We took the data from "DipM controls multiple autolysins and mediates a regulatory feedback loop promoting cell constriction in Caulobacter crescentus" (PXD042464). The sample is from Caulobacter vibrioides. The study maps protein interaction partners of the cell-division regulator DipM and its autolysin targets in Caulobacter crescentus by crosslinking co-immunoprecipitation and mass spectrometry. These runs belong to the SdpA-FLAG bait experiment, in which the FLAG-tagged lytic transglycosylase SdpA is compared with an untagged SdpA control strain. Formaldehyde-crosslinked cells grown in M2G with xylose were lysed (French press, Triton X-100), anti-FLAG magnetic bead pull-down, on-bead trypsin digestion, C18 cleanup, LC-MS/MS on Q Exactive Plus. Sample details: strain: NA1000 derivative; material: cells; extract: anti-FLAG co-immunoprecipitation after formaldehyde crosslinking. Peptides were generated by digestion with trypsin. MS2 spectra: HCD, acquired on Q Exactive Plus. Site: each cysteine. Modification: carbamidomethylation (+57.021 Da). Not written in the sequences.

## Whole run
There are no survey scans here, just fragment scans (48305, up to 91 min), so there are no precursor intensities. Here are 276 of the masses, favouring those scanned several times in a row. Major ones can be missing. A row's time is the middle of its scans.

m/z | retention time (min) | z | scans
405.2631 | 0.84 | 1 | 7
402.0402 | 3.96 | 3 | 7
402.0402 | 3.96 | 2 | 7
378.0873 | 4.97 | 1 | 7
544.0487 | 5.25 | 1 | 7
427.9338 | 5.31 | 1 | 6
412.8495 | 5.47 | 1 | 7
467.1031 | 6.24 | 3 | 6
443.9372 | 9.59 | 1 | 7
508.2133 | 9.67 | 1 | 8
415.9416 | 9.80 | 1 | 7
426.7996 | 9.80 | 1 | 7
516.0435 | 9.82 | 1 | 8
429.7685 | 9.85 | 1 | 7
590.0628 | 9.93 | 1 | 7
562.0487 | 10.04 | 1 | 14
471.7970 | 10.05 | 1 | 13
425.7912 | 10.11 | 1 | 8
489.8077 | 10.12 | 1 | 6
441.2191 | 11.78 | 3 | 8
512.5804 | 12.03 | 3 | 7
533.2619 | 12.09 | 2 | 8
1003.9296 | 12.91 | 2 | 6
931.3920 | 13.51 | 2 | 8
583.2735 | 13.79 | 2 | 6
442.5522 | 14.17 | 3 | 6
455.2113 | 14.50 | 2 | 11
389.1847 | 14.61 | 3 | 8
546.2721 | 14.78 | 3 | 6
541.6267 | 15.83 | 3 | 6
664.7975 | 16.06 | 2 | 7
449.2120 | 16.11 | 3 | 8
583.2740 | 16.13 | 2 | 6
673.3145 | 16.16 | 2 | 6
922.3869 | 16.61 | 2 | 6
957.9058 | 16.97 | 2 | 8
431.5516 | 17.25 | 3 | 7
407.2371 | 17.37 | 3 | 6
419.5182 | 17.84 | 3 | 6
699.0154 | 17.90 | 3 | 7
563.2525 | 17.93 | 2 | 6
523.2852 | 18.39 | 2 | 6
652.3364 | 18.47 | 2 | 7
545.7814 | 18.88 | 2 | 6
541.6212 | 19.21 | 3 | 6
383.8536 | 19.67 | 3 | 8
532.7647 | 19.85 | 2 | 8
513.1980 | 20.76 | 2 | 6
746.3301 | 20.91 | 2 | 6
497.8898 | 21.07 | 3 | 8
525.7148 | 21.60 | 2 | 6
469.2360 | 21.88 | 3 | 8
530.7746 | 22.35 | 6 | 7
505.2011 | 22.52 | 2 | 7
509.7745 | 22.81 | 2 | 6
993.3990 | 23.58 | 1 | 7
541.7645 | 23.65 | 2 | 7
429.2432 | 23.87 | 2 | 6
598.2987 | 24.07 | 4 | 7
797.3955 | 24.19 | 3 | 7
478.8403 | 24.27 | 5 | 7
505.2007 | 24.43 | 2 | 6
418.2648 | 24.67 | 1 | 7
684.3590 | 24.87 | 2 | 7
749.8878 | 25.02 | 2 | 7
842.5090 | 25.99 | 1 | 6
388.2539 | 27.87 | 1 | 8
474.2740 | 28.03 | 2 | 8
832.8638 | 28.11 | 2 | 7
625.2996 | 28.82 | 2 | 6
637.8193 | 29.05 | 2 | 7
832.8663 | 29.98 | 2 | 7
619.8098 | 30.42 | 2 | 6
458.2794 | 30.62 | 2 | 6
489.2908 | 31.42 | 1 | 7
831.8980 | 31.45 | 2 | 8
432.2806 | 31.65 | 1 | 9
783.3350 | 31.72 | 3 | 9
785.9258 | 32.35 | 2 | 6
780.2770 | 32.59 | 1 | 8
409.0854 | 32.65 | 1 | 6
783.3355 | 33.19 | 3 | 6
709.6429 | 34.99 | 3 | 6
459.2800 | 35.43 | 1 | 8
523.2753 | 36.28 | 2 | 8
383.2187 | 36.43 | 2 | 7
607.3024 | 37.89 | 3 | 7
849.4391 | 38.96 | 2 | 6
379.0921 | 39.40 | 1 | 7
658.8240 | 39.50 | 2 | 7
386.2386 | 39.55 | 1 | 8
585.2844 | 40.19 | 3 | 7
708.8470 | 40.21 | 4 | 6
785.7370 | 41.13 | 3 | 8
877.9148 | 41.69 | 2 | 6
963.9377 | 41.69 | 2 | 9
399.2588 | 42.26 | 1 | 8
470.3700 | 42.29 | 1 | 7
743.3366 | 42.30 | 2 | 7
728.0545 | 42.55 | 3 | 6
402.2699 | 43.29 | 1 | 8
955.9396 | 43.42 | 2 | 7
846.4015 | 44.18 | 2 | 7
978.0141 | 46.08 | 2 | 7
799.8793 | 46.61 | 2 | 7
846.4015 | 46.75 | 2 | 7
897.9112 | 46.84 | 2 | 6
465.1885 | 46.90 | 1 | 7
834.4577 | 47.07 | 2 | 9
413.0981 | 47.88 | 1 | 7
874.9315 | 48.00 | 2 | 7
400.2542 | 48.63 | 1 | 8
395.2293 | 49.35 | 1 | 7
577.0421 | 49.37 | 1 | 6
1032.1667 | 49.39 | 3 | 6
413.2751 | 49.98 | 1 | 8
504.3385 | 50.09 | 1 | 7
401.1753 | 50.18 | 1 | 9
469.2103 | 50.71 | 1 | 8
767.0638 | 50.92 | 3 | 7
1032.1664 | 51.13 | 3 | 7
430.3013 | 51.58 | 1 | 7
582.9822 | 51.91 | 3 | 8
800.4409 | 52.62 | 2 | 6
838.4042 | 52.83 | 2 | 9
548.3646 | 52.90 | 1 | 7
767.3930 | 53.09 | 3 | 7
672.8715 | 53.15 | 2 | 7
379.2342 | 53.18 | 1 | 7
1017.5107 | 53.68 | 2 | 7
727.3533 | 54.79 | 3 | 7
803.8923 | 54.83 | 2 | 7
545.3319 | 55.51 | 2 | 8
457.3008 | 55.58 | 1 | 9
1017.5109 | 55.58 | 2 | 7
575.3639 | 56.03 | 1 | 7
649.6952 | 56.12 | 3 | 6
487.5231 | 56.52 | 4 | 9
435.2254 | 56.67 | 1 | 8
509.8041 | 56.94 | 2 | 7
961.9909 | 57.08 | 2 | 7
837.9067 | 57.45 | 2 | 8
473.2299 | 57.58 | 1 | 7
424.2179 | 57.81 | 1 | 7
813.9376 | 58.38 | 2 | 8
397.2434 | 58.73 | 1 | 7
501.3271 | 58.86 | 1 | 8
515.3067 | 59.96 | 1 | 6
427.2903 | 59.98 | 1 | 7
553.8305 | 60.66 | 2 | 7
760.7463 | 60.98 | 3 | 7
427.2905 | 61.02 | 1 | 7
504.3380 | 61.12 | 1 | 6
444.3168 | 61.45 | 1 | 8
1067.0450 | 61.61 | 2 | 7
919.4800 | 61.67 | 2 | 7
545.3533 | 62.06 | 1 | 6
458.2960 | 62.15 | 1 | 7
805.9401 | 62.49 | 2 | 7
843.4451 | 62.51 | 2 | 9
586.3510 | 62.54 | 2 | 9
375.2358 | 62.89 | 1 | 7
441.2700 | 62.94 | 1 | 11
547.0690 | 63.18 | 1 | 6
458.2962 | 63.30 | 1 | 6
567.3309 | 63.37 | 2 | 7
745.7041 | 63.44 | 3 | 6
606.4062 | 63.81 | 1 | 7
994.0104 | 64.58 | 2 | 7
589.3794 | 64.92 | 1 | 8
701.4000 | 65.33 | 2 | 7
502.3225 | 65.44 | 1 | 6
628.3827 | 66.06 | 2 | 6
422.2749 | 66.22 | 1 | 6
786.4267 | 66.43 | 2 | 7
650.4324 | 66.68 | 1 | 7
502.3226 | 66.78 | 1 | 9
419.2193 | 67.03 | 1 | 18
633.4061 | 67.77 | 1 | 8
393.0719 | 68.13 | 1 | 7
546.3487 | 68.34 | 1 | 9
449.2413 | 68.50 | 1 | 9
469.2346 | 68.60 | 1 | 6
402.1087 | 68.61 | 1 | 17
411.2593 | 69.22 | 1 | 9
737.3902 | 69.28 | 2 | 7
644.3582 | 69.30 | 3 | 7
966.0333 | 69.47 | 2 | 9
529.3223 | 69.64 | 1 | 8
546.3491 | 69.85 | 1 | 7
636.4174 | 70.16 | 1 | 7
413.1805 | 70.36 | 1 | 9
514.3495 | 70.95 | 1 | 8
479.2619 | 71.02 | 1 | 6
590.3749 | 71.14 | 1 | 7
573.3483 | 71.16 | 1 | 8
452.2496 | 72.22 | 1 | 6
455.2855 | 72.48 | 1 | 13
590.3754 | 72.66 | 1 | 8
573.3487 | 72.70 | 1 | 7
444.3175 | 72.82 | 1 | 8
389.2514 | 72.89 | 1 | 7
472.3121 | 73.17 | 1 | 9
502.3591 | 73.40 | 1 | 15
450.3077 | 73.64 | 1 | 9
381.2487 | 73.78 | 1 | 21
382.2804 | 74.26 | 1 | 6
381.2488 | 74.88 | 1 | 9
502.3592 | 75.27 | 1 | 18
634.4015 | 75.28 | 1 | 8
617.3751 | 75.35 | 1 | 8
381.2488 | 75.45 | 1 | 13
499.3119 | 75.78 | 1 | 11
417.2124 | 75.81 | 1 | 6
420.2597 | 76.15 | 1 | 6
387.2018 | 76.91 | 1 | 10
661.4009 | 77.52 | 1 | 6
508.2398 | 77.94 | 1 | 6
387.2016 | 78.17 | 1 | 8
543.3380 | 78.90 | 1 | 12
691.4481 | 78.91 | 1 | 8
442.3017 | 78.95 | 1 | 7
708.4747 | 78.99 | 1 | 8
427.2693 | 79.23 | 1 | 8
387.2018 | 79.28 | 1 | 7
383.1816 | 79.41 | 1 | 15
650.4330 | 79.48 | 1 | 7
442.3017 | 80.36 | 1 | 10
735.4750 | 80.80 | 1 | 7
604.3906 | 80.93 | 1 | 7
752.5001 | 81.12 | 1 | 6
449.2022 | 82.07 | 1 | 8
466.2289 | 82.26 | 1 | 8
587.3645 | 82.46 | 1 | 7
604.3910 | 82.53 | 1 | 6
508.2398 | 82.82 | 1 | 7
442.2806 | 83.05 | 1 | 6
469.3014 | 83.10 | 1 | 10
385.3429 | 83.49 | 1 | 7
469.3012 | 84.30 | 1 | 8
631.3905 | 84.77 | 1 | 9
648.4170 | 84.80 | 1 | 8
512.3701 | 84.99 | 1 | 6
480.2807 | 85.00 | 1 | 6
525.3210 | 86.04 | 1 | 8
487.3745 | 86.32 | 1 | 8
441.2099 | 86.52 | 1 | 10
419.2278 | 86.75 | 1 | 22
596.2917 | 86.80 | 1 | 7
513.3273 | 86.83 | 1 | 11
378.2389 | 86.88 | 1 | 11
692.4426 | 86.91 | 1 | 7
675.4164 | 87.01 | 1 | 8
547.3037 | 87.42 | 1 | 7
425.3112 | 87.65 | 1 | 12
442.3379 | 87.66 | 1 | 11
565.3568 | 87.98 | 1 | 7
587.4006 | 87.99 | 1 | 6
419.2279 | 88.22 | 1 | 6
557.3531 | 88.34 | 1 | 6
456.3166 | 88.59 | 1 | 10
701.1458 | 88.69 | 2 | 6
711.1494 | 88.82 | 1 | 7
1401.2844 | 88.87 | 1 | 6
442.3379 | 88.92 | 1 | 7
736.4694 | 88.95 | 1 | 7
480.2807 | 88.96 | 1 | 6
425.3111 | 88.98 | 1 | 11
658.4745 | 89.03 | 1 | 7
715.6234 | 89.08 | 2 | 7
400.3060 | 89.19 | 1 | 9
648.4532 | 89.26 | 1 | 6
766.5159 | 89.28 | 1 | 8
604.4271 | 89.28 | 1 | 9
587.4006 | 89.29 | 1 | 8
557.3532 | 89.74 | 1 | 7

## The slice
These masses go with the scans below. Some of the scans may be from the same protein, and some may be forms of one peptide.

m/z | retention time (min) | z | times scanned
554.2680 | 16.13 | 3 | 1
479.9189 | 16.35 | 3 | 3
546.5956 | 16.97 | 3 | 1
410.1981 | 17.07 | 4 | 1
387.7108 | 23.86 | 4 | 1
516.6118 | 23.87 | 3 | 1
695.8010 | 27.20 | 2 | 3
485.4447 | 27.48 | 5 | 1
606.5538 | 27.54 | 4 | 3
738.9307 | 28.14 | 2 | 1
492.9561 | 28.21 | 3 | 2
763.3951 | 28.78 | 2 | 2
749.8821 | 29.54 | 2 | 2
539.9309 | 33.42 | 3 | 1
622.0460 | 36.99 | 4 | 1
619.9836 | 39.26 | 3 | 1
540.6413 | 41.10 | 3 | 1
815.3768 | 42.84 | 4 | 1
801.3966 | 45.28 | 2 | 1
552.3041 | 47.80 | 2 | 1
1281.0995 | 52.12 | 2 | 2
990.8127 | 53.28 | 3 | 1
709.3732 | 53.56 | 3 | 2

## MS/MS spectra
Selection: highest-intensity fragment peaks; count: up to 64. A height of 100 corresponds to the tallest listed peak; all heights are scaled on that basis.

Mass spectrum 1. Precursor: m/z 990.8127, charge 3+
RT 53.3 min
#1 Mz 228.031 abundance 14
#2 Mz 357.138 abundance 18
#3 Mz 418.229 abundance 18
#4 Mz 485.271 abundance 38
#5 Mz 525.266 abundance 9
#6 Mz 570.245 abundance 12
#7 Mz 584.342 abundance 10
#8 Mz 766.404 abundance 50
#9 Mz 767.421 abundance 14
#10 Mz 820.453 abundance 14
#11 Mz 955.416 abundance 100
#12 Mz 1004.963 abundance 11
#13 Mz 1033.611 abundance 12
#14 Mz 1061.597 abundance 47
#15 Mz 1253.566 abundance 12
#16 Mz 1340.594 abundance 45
Peak labels:
418.229 y4
1253.566 y11
1340.594 y12
955.416 y19 2+
1004.963 y20 2+
525.266 b5
766.404 b8
1061.597 b11
357.138 int PGSD
Likeliest peptide: (pyro)-QAVKDAGIPVVPGSDGGVSTEEEAFEAAEK
Match confidence: 60%
From: Biotin carboxylase (CCNA_01961, A0A0H3CAS3), if the peptide is right

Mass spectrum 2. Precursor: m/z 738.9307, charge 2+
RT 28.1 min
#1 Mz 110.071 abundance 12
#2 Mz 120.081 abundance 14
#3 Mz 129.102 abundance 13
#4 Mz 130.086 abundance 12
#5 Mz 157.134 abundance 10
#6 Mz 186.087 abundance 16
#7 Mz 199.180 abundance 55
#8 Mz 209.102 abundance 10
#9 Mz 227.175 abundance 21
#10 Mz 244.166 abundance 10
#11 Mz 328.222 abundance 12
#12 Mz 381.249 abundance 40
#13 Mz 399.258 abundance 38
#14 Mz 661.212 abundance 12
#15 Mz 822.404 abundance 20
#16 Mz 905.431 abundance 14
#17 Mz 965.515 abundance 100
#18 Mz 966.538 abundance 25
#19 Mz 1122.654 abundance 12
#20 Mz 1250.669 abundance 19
Peak labels:
965.515 y8
1250.669 y11
227.175 b2
328.222 b3
399.258 b4
1122.654 b10
129.102 y1-H2O
130.086 y1-NH3
381.249 b4-H2O
199.180 a2
209.102 int AH
110.071 imm H
Likeliest peptide: LITAIPERIDAHK
Match confidence: 90%
From: 2-oxoglutarate dehydrogenase E1 component (sucA, A0A0H3C4B5)

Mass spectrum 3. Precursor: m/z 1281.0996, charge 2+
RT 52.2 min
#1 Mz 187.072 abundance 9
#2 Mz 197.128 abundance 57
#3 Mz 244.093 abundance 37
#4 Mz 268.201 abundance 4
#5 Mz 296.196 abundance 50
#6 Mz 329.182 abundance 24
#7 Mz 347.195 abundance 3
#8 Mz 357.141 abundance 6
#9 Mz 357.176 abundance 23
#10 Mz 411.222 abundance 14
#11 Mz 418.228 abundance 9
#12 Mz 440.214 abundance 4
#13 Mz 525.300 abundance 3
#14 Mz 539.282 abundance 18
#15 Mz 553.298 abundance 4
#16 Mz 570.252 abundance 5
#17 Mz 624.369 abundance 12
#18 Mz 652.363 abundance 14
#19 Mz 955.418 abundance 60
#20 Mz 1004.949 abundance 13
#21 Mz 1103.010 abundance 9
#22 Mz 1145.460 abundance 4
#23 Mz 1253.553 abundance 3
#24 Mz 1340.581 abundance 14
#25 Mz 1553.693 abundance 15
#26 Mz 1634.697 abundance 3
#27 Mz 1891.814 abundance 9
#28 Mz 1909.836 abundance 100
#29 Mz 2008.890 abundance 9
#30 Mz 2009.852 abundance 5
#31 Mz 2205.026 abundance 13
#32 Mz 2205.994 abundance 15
Peak labels:
347.195 y3
418.228 y4
1253.553 y11
1340.581 y12
1553.693 y15
1909.836 y19
955.418 y19 2+
2008.890 y20
1004.949 y20 2+
2205.026 y22
1103.010 y22 2+
187.072 b2
244.093 b3
357.176 b4
553.298 b6
652.363 b7
329.182 y3-H2O
1891.814 y19-H2O
525.300 a6
624.369 a7
197.128 int PV
296.196 int PVV
357.141 int PGSD
Likeliest peptide: DAGIPVVPGSDGGVSTEEEAFEAAEK
Match confidence: 90%
From: Biotin carboxylase (CCNA_01961, A0A0H3CAS3)

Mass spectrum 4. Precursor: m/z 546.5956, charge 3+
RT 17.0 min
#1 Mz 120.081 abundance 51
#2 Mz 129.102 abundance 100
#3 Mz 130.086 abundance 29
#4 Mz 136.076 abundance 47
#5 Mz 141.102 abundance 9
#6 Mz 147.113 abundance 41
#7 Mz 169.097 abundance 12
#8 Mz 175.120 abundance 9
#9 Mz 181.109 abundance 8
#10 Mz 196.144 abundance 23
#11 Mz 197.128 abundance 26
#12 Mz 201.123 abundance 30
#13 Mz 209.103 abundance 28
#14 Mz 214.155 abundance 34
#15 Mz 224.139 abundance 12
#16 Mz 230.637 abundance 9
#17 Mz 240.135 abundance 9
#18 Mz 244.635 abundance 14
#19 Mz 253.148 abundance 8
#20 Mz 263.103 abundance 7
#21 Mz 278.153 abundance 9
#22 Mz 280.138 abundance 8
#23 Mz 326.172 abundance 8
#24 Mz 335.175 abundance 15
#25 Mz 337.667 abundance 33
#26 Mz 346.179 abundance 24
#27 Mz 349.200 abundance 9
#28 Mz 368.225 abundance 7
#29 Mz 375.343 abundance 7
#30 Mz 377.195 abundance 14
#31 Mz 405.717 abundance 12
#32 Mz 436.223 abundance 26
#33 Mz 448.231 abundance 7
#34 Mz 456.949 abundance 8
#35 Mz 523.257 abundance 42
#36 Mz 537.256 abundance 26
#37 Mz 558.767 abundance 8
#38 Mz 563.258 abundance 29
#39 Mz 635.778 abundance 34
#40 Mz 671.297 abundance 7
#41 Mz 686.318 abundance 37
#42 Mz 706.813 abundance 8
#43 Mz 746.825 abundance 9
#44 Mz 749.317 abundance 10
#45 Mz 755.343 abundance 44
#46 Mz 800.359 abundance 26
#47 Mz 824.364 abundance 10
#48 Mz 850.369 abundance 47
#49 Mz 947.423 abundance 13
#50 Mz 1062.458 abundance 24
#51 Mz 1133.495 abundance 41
Peak labels:
147.113 y1
278.153 y2
335.175 y3
436.223 y4
523.257 y5
686.318 y6
800.359 y7
947.423 y8
1062.458 y9
1133.495 y10
635.778 y11 2+
671.297 y12 2+
706.813 y13 2+
755.343 y14 2+
368.225 b4
253.148 b5 2+
346.179 b7 2+
129.102 y1-H2O
130.086 y1-NH3
746.825 y14-NH3 2+
244.635 b5-NH3 2+
337.667 b7-NH3 2+
141.102 int PA-CO
169.097 int PA
181.109 int AH-CO
209.103 int AH
240.135 int PAA
263.103 int DF
280.138 int AAH
377.195 int PAAH
448.231 int PAAHA
563.258 int PAAHAD
120.081 imm F
136.076 imm Y
Likeliest peptide: KPAAHADFNYSTGMK
Match confidence: 99%
From: Cytochrome c2 (CCNA_03030, A0A0H3CC26)

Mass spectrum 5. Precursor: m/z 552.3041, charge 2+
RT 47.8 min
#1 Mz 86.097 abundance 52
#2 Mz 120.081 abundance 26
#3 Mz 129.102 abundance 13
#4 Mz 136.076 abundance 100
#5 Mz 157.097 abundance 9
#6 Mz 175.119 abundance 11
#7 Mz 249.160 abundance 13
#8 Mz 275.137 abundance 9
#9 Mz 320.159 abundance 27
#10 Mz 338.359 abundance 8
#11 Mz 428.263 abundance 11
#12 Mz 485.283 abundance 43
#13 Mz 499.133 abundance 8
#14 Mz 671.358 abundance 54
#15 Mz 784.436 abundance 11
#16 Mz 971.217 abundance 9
Peak labels:
175.119 y1
428.263 y4
485.283 y5
671.358 y6
784.436 y7
157.097 b2
320.159 b3
129.102 a2
86.097 imm L/I
136.076 imm Y
Likeliest peptide: GVYLWGPVGR
Match confidence: 99%
From: Cell division protein ZapE (zapE, A0A0H3CC45)

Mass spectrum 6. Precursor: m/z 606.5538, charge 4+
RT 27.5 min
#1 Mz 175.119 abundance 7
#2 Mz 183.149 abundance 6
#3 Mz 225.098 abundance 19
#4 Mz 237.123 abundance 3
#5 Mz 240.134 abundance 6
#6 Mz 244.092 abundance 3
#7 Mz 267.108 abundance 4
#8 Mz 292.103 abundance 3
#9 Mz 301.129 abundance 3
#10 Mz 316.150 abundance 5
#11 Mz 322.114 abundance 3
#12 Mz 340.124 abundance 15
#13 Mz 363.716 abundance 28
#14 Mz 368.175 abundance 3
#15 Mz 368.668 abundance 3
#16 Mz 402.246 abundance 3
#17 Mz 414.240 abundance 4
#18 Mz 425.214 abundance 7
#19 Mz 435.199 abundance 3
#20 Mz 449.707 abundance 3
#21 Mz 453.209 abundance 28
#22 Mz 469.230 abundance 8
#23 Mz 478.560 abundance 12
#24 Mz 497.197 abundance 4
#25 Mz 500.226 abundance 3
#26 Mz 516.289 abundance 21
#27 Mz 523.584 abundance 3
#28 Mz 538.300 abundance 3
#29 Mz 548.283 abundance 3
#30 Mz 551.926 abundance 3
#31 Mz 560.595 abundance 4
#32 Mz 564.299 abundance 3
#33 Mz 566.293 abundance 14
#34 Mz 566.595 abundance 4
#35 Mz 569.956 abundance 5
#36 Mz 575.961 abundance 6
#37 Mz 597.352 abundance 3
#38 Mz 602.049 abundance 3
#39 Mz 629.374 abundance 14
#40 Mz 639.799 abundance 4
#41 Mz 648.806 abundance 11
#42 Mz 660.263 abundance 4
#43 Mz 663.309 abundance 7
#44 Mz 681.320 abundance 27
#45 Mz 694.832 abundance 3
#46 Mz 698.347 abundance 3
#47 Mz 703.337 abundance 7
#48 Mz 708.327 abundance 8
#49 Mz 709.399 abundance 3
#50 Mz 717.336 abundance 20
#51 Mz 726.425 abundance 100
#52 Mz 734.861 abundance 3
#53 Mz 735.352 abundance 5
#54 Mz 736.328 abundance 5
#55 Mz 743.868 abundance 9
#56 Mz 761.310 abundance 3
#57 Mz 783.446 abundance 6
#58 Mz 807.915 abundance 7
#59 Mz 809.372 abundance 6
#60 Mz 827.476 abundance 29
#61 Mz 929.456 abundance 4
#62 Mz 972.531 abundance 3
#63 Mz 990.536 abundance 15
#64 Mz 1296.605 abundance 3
Peak labels:
175.119 y1
402.246 y3
516.289 y4
629.374 y5
726.425 y6
363.716 y6 2+
827.476 y7
414.240 y7 2+
990.536 y8
564.299 y9 2+
743.868 y12 2+
807.915 y13 2+
929.456 y15 2+
225.098 b2
340.124 b3
453.209 b4
566.293 b5
681.320 b6
809.372 b7
1296.605 b11
648.806 b11 2+
717.336 b12 2+
478.560 b12 3+
566.595 b14 3+
709.399 y6-NH3
972.531 y8-H2O
734.861 y12-H2O 2+
735.352 y12-NH3 2+
322.114 b3-H2O
435.199 b4-H2O
548.283 b5-H2O
663.309 b6-H2O
639.799 b11-H2O 2+
708.327 b12-H2O 2+
425.214 a4
538.300 a5
602.049 precursor-H2O 4+
244.092 int DQ
267.108 int EH
301.129 int HY
316.150 int SDI
497.197 int TEEH
Likeliest peptide: HSDIIDQKTEEHYTPLNNIR
Match confidence: 99%
From: 2-oxoglutarate dehydrogenase E1 component (sucA, A0A0H3C4B5)

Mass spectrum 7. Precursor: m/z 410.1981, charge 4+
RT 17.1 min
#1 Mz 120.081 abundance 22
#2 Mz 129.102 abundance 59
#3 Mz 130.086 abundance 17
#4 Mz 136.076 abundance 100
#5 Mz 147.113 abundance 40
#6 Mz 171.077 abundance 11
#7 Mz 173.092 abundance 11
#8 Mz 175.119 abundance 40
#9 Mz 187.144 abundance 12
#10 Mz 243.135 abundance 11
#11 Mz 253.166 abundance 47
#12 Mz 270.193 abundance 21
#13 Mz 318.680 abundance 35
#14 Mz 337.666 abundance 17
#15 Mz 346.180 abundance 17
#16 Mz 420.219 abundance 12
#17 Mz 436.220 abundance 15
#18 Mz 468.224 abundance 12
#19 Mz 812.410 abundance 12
The same neutral mass as scan 4, in a different charge state and at about the same time. Recurring here: that scan's b7 2+, y1 and y4.
Peak labels:
147.113 y1
436.220 y4
346.180 b7 2+
129.102 y1-H2O
130.086 y1-NH3
337.666 b7-NH3 2+
468.224 b9-NH3 2+
120.081 imm F
136.076 imm Y
Likeliest peptide: KPAAHADFNYSTGMK
Match confidence: 60%
From: Cytochrome c2 (CCNA_03030, A0A0H3CC26), if the peptide is right

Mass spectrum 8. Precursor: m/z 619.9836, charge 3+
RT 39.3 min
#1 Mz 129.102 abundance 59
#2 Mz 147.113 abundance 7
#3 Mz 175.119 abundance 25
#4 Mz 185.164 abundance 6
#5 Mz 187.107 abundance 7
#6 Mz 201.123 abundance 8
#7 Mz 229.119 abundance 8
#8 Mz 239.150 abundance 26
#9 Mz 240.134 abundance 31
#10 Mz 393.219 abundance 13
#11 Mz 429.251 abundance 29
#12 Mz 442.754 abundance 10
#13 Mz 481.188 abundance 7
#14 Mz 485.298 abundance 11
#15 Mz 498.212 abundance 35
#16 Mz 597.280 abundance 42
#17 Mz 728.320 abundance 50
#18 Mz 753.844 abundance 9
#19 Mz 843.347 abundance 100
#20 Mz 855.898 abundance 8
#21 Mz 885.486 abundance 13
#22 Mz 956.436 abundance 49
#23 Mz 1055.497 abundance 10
Peak labels:
175.119 y1
498.212 y3
597.280 y4
728.320 y5
843.347 y6
956.436 y7
1055.497 y8
481.188 y3-NH3
239.150 b2-H2O
240.134 b2-NH3
393.219 b7-H2O 2+
885.486 b8-NH3
442.754 b8-H2O 2+
201.123 int ID-CO
229.119 int ID
Likeliest peptide: QKFGKDVVIDMVCYR
Match confidence: 99%
From: 2-oxoglutarate dehydrogenase E1 component (sucA, A0A0H3C4B5)

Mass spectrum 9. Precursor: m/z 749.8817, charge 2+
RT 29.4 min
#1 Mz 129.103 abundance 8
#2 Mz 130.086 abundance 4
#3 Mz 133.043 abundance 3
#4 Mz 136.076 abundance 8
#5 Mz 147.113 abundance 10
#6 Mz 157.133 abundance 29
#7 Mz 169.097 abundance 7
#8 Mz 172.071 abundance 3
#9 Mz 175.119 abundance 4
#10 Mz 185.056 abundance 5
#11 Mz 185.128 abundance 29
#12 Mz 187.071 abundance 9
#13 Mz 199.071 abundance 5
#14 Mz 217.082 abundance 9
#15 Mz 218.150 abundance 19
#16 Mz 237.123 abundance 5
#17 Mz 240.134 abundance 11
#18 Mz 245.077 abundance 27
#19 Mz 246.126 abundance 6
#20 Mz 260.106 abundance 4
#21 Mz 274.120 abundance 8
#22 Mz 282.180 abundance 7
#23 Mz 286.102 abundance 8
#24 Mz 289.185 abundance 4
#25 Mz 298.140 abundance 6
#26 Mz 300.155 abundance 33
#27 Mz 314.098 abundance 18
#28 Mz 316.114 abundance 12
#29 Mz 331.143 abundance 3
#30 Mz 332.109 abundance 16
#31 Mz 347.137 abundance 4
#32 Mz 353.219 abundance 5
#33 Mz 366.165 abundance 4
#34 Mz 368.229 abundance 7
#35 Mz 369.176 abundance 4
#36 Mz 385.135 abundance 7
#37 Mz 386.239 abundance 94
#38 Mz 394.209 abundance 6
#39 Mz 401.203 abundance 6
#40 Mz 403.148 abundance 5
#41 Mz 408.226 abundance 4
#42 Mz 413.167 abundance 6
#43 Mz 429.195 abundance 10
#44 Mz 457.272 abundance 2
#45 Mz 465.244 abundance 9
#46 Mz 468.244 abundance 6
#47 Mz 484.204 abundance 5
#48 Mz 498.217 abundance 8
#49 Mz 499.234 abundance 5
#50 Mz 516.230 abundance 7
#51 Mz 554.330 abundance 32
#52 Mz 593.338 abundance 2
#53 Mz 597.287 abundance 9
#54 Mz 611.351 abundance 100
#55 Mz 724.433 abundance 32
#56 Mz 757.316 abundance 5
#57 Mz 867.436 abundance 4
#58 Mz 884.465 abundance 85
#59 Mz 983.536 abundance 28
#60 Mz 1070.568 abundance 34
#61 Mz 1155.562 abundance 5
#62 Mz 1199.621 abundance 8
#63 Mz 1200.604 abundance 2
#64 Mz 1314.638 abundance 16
Peak labels:
147.113 y1
218.150 y2
289.185 y3
386.239 y4
457.272 y5
554.330 y6
611.351 y7
724.433 y8
884.465 y9
983.536 y10
1070.568 y11
1314.638 y13
185.128 b2
300.155 b3
429.195 b4
516.230 b5
129.103 y1-H2O
130.086 y1-NH3
368.229 y4-H2O
867.436 y9-NH3
498.217 b5-H2O
597.287 b6-H2O
757.316 b7-H2O
157.133 a2
401.203 a4
169.097 int PA
187.071 int AD
199.071 int ES-H2O
217.082 int ES
240.134 int APA
245.077 int DE
246.126 int CI-CO
260.106 int VC
274.120 int CI
314.098 int DES-H2O
316.114 int ADE
331.143 int CIG
332.109 int DES
347.137 int SVC
403.148 int ADES
408.226 int PAPAA
133.043 imm C(cam)
Likeliest peptide: LADESVCIGPAPAAK
Match confidence: 99%
From: Biotin carboxylase (CCNA_01961, A0A0H3CAS3)

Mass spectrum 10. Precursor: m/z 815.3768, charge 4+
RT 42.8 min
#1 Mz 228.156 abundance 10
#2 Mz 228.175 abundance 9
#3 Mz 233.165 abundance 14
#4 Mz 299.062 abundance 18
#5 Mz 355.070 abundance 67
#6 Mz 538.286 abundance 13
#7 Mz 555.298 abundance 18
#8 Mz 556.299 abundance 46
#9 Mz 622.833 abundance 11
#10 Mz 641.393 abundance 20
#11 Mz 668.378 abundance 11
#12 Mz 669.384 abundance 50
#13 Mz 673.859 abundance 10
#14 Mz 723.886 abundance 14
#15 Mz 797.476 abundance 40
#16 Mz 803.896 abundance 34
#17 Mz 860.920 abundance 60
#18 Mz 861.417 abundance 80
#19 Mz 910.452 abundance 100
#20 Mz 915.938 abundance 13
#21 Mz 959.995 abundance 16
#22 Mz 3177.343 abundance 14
Peak labels:
622.833 y10 2+
723.886 y12 2+
803.896 y13 2+
860.920 y14 2+
910.452 y15 2+
959.995 y16 2+
233.165 a2
861.417 y14 2+ iso1
Likeliest peptide: FLQSCAEDNM(ox)QVVNCTTPANYFHALRR
Match confidence: 60%
From: 2-oxoglutarate dehydrogenase E1 component (sucA, A0A0H3C4B5), if the peptide is right

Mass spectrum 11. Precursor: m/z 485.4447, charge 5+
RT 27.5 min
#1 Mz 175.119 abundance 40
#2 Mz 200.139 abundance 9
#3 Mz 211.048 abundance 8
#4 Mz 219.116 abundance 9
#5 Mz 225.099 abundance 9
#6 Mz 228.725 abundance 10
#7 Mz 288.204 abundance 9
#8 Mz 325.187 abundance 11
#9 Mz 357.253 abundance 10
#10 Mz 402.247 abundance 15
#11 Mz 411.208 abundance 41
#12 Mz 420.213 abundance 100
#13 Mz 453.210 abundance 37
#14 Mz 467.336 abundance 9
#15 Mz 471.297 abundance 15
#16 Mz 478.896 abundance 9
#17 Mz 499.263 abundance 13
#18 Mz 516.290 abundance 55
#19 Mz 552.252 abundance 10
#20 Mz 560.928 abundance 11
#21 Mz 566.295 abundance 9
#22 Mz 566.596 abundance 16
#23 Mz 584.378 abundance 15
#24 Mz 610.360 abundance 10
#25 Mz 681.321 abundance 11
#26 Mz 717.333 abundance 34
Same neutral mass as scan 6, in a different charge state and at about the same time. Shared peaks include scan 6's b4, b5, b6, b12 2+, b14 3+, y1, y3 and y4.
Peak labels:
175.119 y1
288.204 y2
402.247 y3
516.290 y4
225.099 b2
453.210 b4
566.295 b5
681.321 b6
717.333 b12 2+
566.596 b14 3+
499.263 y4-NH3
325.187 int PLN
Likeliest peptide: HSDIIDQKTEEHYTPLNNIR
Match confidence: 99%
From: 2-oxoglutarate dehydrogenase E1 component (sucA, A0A0H3C4B5)

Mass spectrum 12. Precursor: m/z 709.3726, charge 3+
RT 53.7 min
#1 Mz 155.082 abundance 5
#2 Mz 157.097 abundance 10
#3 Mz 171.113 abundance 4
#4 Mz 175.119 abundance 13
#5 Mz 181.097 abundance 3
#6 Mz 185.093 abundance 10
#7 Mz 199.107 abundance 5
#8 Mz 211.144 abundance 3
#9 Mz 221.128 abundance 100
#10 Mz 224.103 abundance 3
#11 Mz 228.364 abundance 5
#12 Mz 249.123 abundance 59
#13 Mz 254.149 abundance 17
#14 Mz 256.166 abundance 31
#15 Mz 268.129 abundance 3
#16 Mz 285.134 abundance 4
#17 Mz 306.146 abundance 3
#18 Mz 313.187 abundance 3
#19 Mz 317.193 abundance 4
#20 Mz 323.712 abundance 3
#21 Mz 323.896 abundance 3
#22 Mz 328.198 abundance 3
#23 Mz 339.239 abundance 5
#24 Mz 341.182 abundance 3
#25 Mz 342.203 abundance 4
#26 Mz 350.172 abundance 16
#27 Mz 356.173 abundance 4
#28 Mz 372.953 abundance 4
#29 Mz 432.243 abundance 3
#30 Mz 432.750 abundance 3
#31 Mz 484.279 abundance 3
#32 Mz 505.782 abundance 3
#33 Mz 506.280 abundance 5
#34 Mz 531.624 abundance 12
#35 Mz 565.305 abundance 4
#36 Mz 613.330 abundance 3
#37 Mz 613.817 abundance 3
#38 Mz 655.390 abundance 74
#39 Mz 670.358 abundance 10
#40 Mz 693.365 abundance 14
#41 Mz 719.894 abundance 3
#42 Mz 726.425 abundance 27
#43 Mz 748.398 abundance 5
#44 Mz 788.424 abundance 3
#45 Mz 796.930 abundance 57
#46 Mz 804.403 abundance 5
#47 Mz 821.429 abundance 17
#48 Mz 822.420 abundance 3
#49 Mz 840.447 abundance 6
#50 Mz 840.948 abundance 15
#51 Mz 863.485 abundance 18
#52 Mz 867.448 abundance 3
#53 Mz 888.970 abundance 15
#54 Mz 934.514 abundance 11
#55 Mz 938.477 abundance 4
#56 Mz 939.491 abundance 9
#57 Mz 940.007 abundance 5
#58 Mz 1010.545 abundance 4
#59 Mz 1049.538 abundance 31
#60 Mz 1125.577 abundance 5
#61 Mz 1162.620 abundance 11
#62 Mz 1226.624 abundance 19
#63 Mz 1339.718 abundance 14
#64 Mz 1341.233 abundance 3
Peak labels:
175.119 y1
655.390 y7
328.198 y7 2+
726.425 y8
863.485 y9
432.243 y9 2+
1010.545 y10
505.782 y10 2+
1125.577 y11
1226.624 y12
613.817 y12 2+
1339.718 y13
670.358 y13 2+
719.894 y14 2+
748.398 y15 2+
796.930 y16 2+
840.447 y17 2+
888.970 y18 2+
939.491 y19 2+
249.123 b2
350.172 b3
788.424 y16-NH3 2+
804.403 b16-H2O 2+
221.128 a2
155.082 int PG
157.097 int GV
171.113 int GL
181.097 int TP-H2O
185.093 int PS
199.107 int TP
254.149 int PGV
285.134 int FH
341.182 int SPGV
356.173 int FHA
Likeliest peptide: TFTPSPGVITDFHAPGGLGVR
Match confidence: 99%
From: Biotin carboxylase (CCNA_01961, A0A0H3CAS3)

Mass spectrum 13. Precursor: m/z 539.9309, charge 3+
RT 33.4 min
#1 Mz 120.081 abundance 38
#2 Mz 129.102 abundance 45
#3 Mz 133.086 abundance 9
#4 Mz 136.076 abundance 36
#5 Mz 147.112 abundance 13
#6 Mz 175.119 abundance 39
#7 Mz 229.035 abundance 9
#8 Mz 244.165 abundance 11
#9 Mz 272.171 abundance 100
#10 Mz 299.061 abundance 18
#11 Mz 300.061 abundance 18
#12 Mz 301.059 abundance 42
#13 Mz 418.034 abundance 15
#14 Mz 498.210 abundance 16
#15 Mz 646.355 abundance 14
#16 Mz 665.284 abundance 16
Peak labels:
175.119 y1
498.210 y3
646.355 b6
120.081 imm F
136.076 imm Y
Likeliest peptide: FGKDVVIDM(ox)VCYR
Match confidence: 90%
From: 2-oxoglutarate dehydrogenase E1 component (sucA, A0A0H3C4B5)

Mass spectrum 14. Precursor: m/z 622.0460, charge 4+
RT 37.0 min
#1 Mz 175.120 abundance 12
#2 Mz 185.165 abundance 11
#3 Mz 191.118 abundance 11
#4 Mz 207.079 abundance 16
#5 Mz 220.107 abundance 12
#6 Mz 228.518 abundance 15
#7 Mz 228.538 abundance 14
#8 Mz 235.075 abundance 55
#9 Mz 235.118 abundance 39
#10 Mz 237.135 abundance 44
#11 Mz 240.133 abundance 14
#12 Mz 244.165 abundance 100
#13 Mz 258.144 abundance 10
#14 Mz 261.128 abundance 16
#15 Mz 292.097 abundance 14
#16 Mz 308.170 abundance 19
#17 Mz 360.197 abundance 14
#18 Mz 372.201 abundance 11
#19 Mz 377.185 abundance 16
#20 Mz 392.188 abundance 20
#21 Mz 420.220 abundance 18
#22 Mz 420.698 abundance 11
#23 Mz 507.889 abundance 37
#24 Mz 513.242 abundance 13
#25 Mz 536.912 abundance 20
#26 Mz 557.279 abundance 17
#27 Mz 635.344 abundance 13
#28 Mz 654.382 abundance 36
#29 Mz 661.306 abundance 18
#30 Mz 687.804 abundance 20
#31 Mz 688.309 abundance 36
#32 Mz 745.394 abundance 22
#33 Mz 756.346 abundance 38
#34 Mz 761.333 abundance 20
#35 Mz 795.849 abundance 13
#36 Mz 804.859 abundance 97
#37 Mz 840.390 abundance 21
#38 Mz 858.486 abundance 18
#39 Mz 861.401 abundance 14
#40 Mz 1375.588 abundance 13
Peak labels:
175.120 y1
420.220 y4
557.279 y5
392.188 y7 2+
840.390 y8
420.698 y8 2+
513.242 y10 2+
687.804 y13 2+
756.346 y14 2+
804.859 y15 2+
536.912 y15 3+
861.401 y16 2+
661.306 y18 3+
235.075 b2
292.097 b3
795.849 y15-H2O 2+
207.079 a2
235.118 int PH
240.133 int SGL-H2O
258.144 int SGL
261.128 int M(ox)L
360.197 int LVM(ox)
Likeliest peptide: M(ox)SGLVM(ox)LLPHGYEGQGPEHSSAR
Match confidence: 99%
From: 2-oxoglutarate dehydrogenase E1 component (sucA, A0A0H3C4B5)

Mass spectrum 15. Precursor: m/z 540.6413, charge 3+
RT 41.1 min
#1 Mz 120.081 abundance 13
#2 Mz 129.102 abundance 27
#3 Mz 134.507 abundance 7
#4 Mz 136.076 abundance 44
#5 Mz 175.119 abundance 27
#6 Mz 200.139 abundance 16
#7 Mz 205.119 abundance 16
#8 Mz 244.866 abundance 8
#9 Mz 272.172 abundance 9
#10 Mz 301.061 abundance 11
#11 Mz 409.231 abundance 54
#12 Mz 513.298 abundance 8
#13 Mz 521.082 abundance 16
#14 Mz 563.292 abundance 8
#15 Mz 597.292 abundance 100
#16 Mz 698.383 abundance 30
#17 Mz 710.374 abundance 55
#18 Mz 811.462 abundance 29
Peak labels:
175.119 y1
409.231 y3
205.119 y3 2+
597.292 y5
710.374 y6
698.383 b8
811.462 b9
Likeliest peptide: GGALGVKDIVLGMPHR
Match confidence: 90%
From: 2-oxoglutarate dehydrogenase E1 component (sucA, A0A0H3C4B5)

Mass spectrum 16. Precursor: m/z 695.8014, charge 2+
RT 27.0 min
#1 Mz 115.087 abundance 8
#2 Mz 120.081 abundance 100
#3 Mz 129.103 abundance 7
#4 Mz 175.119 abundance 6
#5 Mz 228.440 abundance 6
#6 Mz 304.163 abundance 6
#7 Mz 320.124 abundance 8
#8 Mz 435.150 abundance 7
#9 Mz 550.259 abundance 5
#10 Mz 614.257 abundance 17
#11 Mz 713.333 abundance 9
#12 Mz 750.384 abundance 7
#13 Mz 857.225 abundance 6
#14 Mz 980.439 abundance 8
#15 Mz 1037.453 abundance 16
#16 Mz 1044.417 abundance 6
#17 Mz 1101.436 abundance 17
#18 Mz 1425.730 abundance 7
Peak labels:
175.119 y1
304.163 y2
614.257 y4
713.333 y5
1044.417 y8
1101.436 y9
550.259 y4-CH4SO
1037.453 y9-CH4SO
115.087 a2
320.124 int FGD
435.150 int FGDD
120.081 imm F
Likeliest peptide: AAFGDDTVYM(ox)ER
Match confidence: 99%
From: Biotin carboxylase (CCNA_01961, A0A0H3CAS3)

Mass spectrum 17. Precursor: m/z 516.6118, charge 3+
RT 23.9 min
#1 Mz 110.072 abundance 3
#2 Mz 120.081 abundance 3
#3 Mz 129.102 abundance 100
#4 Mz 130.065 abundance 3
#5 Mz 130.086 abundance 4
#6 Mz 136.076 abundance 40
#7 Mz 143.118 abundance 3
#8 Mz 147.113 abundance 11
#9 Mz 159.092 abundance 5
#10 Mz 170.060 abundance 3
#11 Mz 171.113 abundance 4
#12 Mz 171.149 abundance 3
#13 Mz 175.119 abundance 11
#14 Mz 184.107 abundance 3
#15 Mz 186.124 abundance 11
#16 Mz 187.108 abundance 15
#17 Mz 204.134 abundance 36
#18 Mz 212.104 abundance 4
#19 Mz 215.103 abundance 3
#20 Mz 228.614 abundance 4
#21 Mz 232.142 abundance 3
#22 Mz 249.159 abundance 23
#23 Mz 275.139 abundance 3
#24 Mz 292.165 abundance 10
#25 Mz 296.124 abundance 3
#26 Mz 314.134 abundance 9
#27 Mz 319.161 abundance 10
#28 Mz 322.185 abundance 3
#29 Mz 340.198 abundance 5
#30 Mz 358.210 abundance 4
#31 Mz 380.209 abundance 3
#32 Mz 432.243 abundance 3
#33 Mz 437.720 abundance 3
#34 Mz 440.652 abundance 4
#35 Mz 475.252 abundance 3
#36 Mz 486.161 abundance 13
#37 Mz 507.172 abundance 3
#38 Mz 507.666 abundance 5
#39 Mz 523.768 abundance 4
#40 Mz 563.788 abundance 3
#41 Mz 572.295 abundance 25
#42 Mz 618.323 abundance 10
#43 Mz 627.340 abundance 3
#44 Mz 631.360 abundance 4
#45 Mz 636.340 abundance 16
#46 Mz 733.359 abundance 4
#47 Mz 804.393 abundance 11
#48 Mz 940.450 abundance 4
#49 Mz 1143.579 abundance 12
Peak labels:
147.113 y1
204.134 y2
319.161 y3
432.243 y4
618.323 y5
733.359 y6
804.393 y7
523.768 y9 2+
1143.579 y10
572.295 y10 2+
636.340 y11 2+
129.102 y1-H2O
130.086 y1-NH3
186.124 y2-H2O
187.108 y2-NH3
627.340 y11-H2O 2+
249.159 a2
184.107 int PN-CO
212.104 int PN
292.165 int YK
340.198 int KPN
136.076 imm Y
159.092 imm W
Likeliest peptide: IYKPNKADWLDGK
Match confidence: 99%
From: 2-oxoglutarate dehydrogenase E1 component (sucA, A0A0H3C4B5)

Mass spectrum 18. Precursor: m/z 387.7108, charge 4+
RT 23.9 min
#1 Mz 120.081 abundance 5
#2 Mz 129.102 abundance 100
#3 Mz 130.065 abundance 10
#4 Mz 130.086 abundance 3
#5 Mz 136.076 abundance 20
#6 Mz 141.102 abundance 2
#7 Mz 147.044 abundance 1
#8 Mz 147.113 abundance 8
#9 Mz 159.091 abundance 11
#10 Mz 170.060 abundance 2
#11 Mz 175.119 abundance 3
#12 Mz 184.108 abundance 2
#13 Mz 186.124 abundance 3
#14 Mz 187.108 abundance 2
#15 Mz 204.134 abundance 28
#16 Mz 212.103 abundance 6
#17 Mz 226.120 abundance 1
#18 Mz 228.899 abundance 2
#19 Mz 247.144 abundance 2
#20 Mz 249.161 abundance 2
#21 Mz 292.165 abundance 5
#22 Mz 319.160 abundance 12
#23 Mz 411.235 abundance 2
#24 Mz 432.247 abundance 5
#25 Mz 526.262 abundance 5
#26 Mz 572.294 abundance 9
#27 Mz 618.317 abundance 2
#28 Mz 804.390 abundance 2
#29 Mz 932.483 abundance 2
The same neutral mass as scan 17, at another charge and at about the same time. The peaks in common include that scan's y1, y2, y3, y4, y7 and y10 2+.
Peak labels:
147.113 y1
204.134 y2
319.160 y3
432.247 y4
804.390 y7
932.483 y8
572.294 y10 2+
129.102 y1-H2O
130.086 y1-NH3
186.124 y2-H2O
187.108 y2-NH3
249.161 a2
184.108 int PN-CO
212.103 int PN
292.165 int YK
411.235 int PNKA
526.262 int PNKAD
136.076 imm Y
159.091 imm W
Likeliest peptide: IYKPNKADWLDGK
Match confidence: 99%
From: 2-oxoglutarate dehydrogenase E1 component (sucA, A0A0H3C4B5)

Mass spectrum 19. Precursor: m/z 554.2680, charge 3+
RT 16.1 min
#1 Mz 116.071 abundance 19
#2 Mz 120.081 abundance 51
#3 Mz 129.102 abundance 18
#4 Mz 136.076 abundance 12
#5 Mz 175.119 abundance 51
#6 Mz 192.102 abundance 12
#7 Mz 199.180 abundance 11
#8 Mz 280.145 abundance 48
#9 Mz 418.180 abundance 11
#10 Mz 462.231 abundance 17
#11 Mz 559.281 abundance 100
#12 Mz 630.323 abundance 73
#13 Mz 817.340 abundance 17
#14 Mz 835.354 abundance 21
Peak labels:
175.119 y1
462.231 y4
559.281 y5
280.145 y5 2+
630.323 y6
835.354 b8
418.180 b8 2+
817.340 b8-H2O
120.081 imm F
Likeliest peptide: FGQSKGDDPVAPTADR
Match confidence: 90%
From: Cell division protein ZapE (zapE, A0A0H3CC45)

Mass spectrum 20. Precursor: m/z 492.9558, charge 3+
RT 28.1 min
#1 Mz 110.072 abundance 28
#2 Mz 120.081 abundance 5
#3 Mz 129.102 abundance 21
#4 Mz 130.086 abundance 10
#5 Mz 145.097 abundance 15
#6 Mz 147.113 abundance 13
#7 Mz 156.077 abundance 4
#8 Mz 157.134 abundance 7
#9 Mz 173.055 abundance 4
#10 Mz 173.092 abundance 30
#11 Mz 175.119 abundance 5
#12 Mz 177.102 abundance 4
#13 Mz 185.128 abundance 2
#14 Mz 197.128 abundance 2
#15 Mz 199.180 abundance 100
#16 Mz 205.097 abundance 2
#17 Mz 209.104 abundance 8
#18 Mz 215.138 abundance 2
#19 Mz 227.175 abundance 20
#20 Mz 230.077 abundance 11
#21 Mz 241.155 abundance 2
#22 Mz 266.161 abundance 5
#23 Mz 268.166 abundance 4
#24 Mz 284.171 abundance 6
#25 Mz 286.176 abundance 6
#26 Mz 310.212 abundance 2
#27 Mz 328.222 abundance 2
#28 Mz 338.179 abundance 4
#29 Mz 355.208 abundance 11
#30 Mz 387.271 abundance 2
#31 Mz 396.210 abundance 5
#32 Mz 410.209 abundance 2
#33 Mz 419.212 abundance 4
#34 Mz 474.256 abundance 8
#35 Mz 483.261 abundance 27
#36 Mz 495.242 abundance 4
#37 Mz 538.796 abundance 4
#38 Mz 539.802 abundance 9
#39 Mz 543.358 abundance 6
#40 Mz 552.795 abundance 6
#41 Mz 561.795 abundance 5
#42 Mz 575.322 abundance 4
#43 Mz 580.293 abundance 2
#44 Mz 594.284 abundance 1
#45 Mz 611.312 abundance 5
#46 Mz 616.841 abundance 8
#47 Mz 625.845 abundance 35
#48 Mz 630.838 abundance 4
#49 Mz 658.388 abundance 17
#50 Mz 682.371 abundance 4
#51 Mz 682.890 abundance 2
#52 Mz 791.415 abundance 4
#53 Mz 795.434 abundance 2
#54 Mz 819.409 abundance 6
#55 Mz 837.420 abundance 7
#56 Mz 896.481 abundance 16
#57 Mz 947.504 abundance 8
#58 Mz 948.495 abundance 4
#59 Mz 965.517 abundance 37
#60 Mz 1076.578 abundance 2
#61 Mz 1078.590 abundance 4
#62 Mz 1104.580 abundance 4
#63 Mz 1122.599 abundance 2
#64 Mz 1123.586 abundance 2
The same neutral mass as scan 2, at another charge and at about the same time. Shared peaks include scan 2's b2, b3 and y8.
Peak labels:
147.113 y1
284.171 y2
355.208 y3
965.517 y8
483.261 y8 2+
1078.590 y9
539.802 y9 2+
575.322 y10 2+
625.845 y11 2+
227.175 b2
328.222 b3
129.102 y1-H2O
130.086 y1-NH3
266.161 y2-H2O
338.179 y3-NH3
947.504 y8-H2O
948.495 y8-NH3
474.256 y8-H2O 2+
616.841 y11-H2O 2+
310.212 b3-H2O
199.180 a2
145.097 int TA-CO
157.134 int AI-CO
173.092 int TA
185.128 int AI
197.128 int IT-H2O
209.104 int AH
215.138 int IT
268.166 int ITA-H2O
286.176 int ITA
611.312 int PERID
110.072 imm H
Likeliest peptide: LITAIPERIDAHK
Match confidence: 99%
From: 2-oxoglutarate dehydrogenase E1 component (sucA, A0A0H3C4B5)
Likely interfering peptide: DGGVDGVVIR [z=2] - b2 173.055, y1 175.119, b3 230.077, y3 387.271, y5 543.358, y6 658.388

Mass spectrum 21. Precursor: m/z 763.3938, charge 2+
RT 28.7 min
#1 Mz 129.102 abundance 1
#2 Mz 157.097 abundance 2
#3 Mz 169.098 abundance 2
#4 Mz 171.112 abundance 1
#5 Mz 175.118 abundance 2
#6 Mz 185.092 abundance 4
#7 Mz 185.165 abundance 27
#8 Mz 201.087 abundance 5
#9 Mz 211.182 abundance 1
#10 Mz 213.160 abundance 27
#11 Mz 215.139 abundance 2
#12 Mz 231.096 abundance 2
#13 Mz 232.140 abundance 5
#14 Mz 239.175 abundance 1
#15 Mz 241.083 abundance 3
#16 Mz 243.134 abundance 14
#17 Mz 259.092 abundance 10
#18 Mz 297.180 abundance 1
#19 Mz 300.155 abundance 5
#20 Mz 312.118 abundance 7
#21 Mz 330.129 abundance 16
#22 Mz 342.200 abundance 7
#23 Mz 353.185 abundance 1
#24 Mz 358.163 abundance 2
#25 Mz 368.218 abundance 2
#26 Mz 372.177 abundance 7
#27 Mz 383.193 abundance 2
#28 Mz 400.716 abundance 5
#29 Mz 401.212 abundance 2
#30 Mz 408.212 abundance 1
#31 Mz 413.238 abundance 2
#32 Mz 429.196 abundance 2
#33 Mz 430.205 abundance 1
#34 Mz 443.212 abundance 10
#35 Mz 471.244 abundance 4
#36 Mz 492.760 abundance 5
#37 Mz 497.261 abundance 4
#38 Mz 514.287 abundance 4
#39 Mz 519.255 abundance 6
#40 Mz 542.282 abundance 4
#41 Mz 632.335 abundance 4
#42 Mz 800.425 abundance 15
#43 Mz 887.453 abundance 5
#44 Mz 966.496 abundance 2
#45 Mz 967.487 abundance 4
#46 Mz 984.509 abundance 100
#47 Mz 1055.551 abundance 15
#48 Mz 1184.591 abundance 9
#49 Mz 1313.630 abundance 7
Peak labels:
175.118 y1
232.140 y2
519.255 y5
632.335 y6
800.425 y8
400.716 y8 2+
887.453 y9
984.509 y10
492.760 y10 2+
1055.551 y11
1184.591 y12
1313.630 y13
213.160 b2
342.200 b3
471.244 b4
542.282 b5
966.496 y10-H2O
967.487 y10-NH3
185.165 a2
514.287 a5
157.097 int PS-CO
169.098 int AP
185.092 int PS
201.087 int EA
215.139 int LE-CO
231.096 int EE-CO
241.083 int EE-H2O
243.134 int LE
259.092 int EE
312.118 int EEA-H2O
330.129 int EEA
372.177 int LEE
443.212 int LEEA
Likeliest peptide: VLEEAPSPALSAEGR
Match confidence: 99%
From: Biotin carboxylase (CCNA_01961, A0A0H3CAS3)

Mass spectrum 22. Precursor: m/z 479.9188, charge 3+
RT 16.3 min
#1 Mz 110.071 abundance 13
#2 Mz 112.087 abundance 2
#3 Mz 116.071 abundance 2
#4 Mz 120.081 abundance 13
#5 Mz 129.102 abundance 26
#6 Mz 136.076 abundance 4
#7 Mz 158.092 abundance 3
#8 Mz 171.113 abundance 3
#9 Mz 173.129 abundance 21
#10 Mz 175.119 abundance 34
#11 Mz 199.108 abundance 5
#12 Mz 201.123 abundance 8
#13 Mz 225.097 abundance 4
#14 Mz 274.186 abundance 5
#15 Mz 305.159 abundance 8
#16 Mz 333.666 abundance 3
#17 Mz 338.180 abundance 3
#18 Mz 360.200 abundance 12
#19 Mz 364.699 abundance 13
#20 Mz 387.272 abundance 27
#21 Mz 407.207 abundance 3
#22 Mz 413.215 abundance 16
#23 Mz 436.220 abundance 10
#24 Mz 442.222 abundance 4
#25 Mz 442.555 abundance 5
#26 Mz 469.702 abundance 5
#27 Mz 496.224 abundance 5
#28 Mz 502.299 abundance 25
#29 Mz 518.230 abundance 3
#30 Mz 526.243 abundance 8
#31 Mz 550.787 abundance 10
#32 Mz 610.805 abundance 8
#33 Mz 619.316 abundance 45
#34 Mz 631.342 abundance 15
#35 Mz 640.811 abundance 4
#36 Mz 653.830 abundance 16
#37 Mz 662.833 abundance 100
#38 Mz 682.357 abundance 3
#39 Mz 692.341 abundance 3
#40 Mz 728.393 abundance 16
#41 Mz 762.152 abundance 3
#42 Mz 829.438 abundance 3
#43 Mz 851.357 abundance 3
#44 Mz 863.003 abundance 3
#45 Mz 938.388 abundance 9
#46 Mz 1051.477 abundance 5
Peak labels:
175.119 y1
274.186 y2
387.272 y3
502.299 y4
631.342 y5
728.393 y6
364.699 y6 2+
829.438 y7
550.787 y9 2+
619.316 y10 2+
413.215 y10 3+
662.833 y11 2+
442.222 y11 3+
201.123 b2
338.180 b3
305.159 b5 2+
1051.477 b9
526.243 b9 2+
158.092 y1-NH3
610.805 y10-NH3 2+
653.830 y11-H2O 2+
692.341 b6-H2O
173.129 a2
171.113 int TP-CO
199.108 int TP
225.097 int SH
496.224 int SHRD
110.071 imm H
112.087 imm R-NH3
442.555 y11 3+ iso1
Likeliest peptide: ISHRDTPEDLVR
Match confidence: 99%
From: Formyltetrahydrofolate deformylase (purU, A0A0H3CE68)

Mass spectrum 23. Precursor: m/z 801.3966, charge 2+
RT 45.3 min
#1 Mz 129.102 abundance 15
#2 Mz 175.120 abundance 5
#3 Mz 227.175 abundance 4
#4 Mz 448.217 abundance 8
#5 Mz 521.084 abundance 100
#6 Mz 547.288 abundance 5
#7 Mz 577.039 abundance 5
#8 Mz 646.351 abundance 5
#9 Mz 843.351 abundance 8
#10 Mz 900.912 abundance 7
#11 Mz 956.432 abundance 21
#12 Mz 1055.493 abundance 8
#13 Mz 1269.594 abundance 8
Compared with scan 8, the neutral mass is about 256.15 Da lighter. Recurring here: scan 8's y1, y6, y7 and y8.
Peak labels:
175.120 y1
843.351 y6
956.432 y7
1055.493 y8
1269.594 y10
448.217 b4
547.288 b5
646.351 b6
Likeliest peptide: FGKDVVIDMVCYR
Match confidence: 99%
From: 2-oxoglutarate dehydrogenase E1 component (sucA, A0A0H3C4B5)

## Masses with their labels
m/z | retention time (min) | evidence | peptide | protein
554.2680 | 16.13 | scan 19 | FGQSKGDDPVAPTADR | zapE
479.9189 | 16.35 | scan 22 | ISHRDTPEDLVR | purU
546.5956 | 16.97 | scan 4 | KPAAHADFNYSTGMK | Cytochrome c2 (A0A0H3CC26)
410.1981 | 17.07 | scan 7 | KPAAHADFNYSTGMK (uncertain) | Cytochrome c2 (A0A0H3CC26), if the peptide is right
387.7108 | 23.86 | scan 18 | IYKPNKADWLDGK | sucA
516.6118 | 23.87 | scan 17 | IYKPNKADWLDGK | sucA
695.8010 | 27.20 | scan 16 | AAFGDDTVYM(ox)ER | Biotin carboxylase (A0A0H3CAS3)
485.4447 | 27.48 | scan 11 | HSDIIDQKTEEHYTPLNNIR | sucA
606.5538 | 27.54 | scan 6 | HSDIIDQKTEEHYTPLNNIR | sucA
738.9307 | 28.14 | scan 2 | LITAIPERIDAHK | sucA
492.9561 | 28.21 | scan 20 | LITAIPERIDAHK | sucA
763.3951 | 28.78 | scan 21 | VLEEAPSPALSAEGR | Biotin carboxylase (A0A0H3CAS3)
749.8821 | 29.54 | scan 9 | LADESVCIGPAPAAK | Biotin carboxylase (A0A0H3CAS3)
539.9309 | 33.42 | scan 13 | FGKDVVIDM(ox)VCYR | sucA
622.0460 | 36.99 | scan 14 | M(ox)SGLVM(ox)LLPHGYEGQGPEHSSAR | sucA
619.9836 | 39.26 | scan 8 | QKFGKDVVIDMVCYR | sucA
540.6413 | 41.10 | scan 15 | GGALGVKDIVLGMPHR | sucA
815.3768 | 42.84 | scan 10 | FLQSCAEDNM(ox)QVVNCTTPANYFHALRR (uncertain) | sucA, if the peptide is right
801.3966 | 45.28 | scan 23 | FGKDVVIDMVCYR | sucA
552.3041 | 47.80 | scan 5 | GVYLWGPVGR | zapE
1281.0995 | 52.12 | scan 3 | DAGIPVVPGSDGGVSTEEEAFEAAEK | Biotin carboxylase (A0A0H3CAS3)
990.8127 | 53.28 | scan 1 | (pyro)-QAVKDAGIPVVPGSDGGVSTEEEAFEAAEK (uncertain) | Biotin carboxylase (A0A0H3CAS3), if the peptide is right
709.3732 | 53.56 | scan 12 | TFTPSPGVITDFHAPGGLGVR | Biotin carboxylase (A0A0H3CAS3)

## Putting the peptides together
- Scans 2, 6, 8, 11, 13, 14, 15, 17, 18, 20 and 23: 7 peptides of 2-oxoglutarate dehydrogenase E1 component (sucA, A0A0H3C4B5). These scans cover residues 279-294, 481-495, 561-573, 602-614, 669-688 and 753-775 of its 987 residues. Scan 10 may belong here too.
- Scans 3, 9, 12, 16 and 21: 5 peptides of Biotin carboxylase (CCNA_01961, A0A0H3CAS3). These scans cover residues 44-58, 125-150, 190-201, 238-252 and 345-365 of its 448 residues. Scan 1 may belong here too.
- Scans 5 and 19: 2 peptides of Cell division protein ZapE (zapE, A0A0H3CC45). These scans cover residues 58-67 and 116-131 of its 372 residues.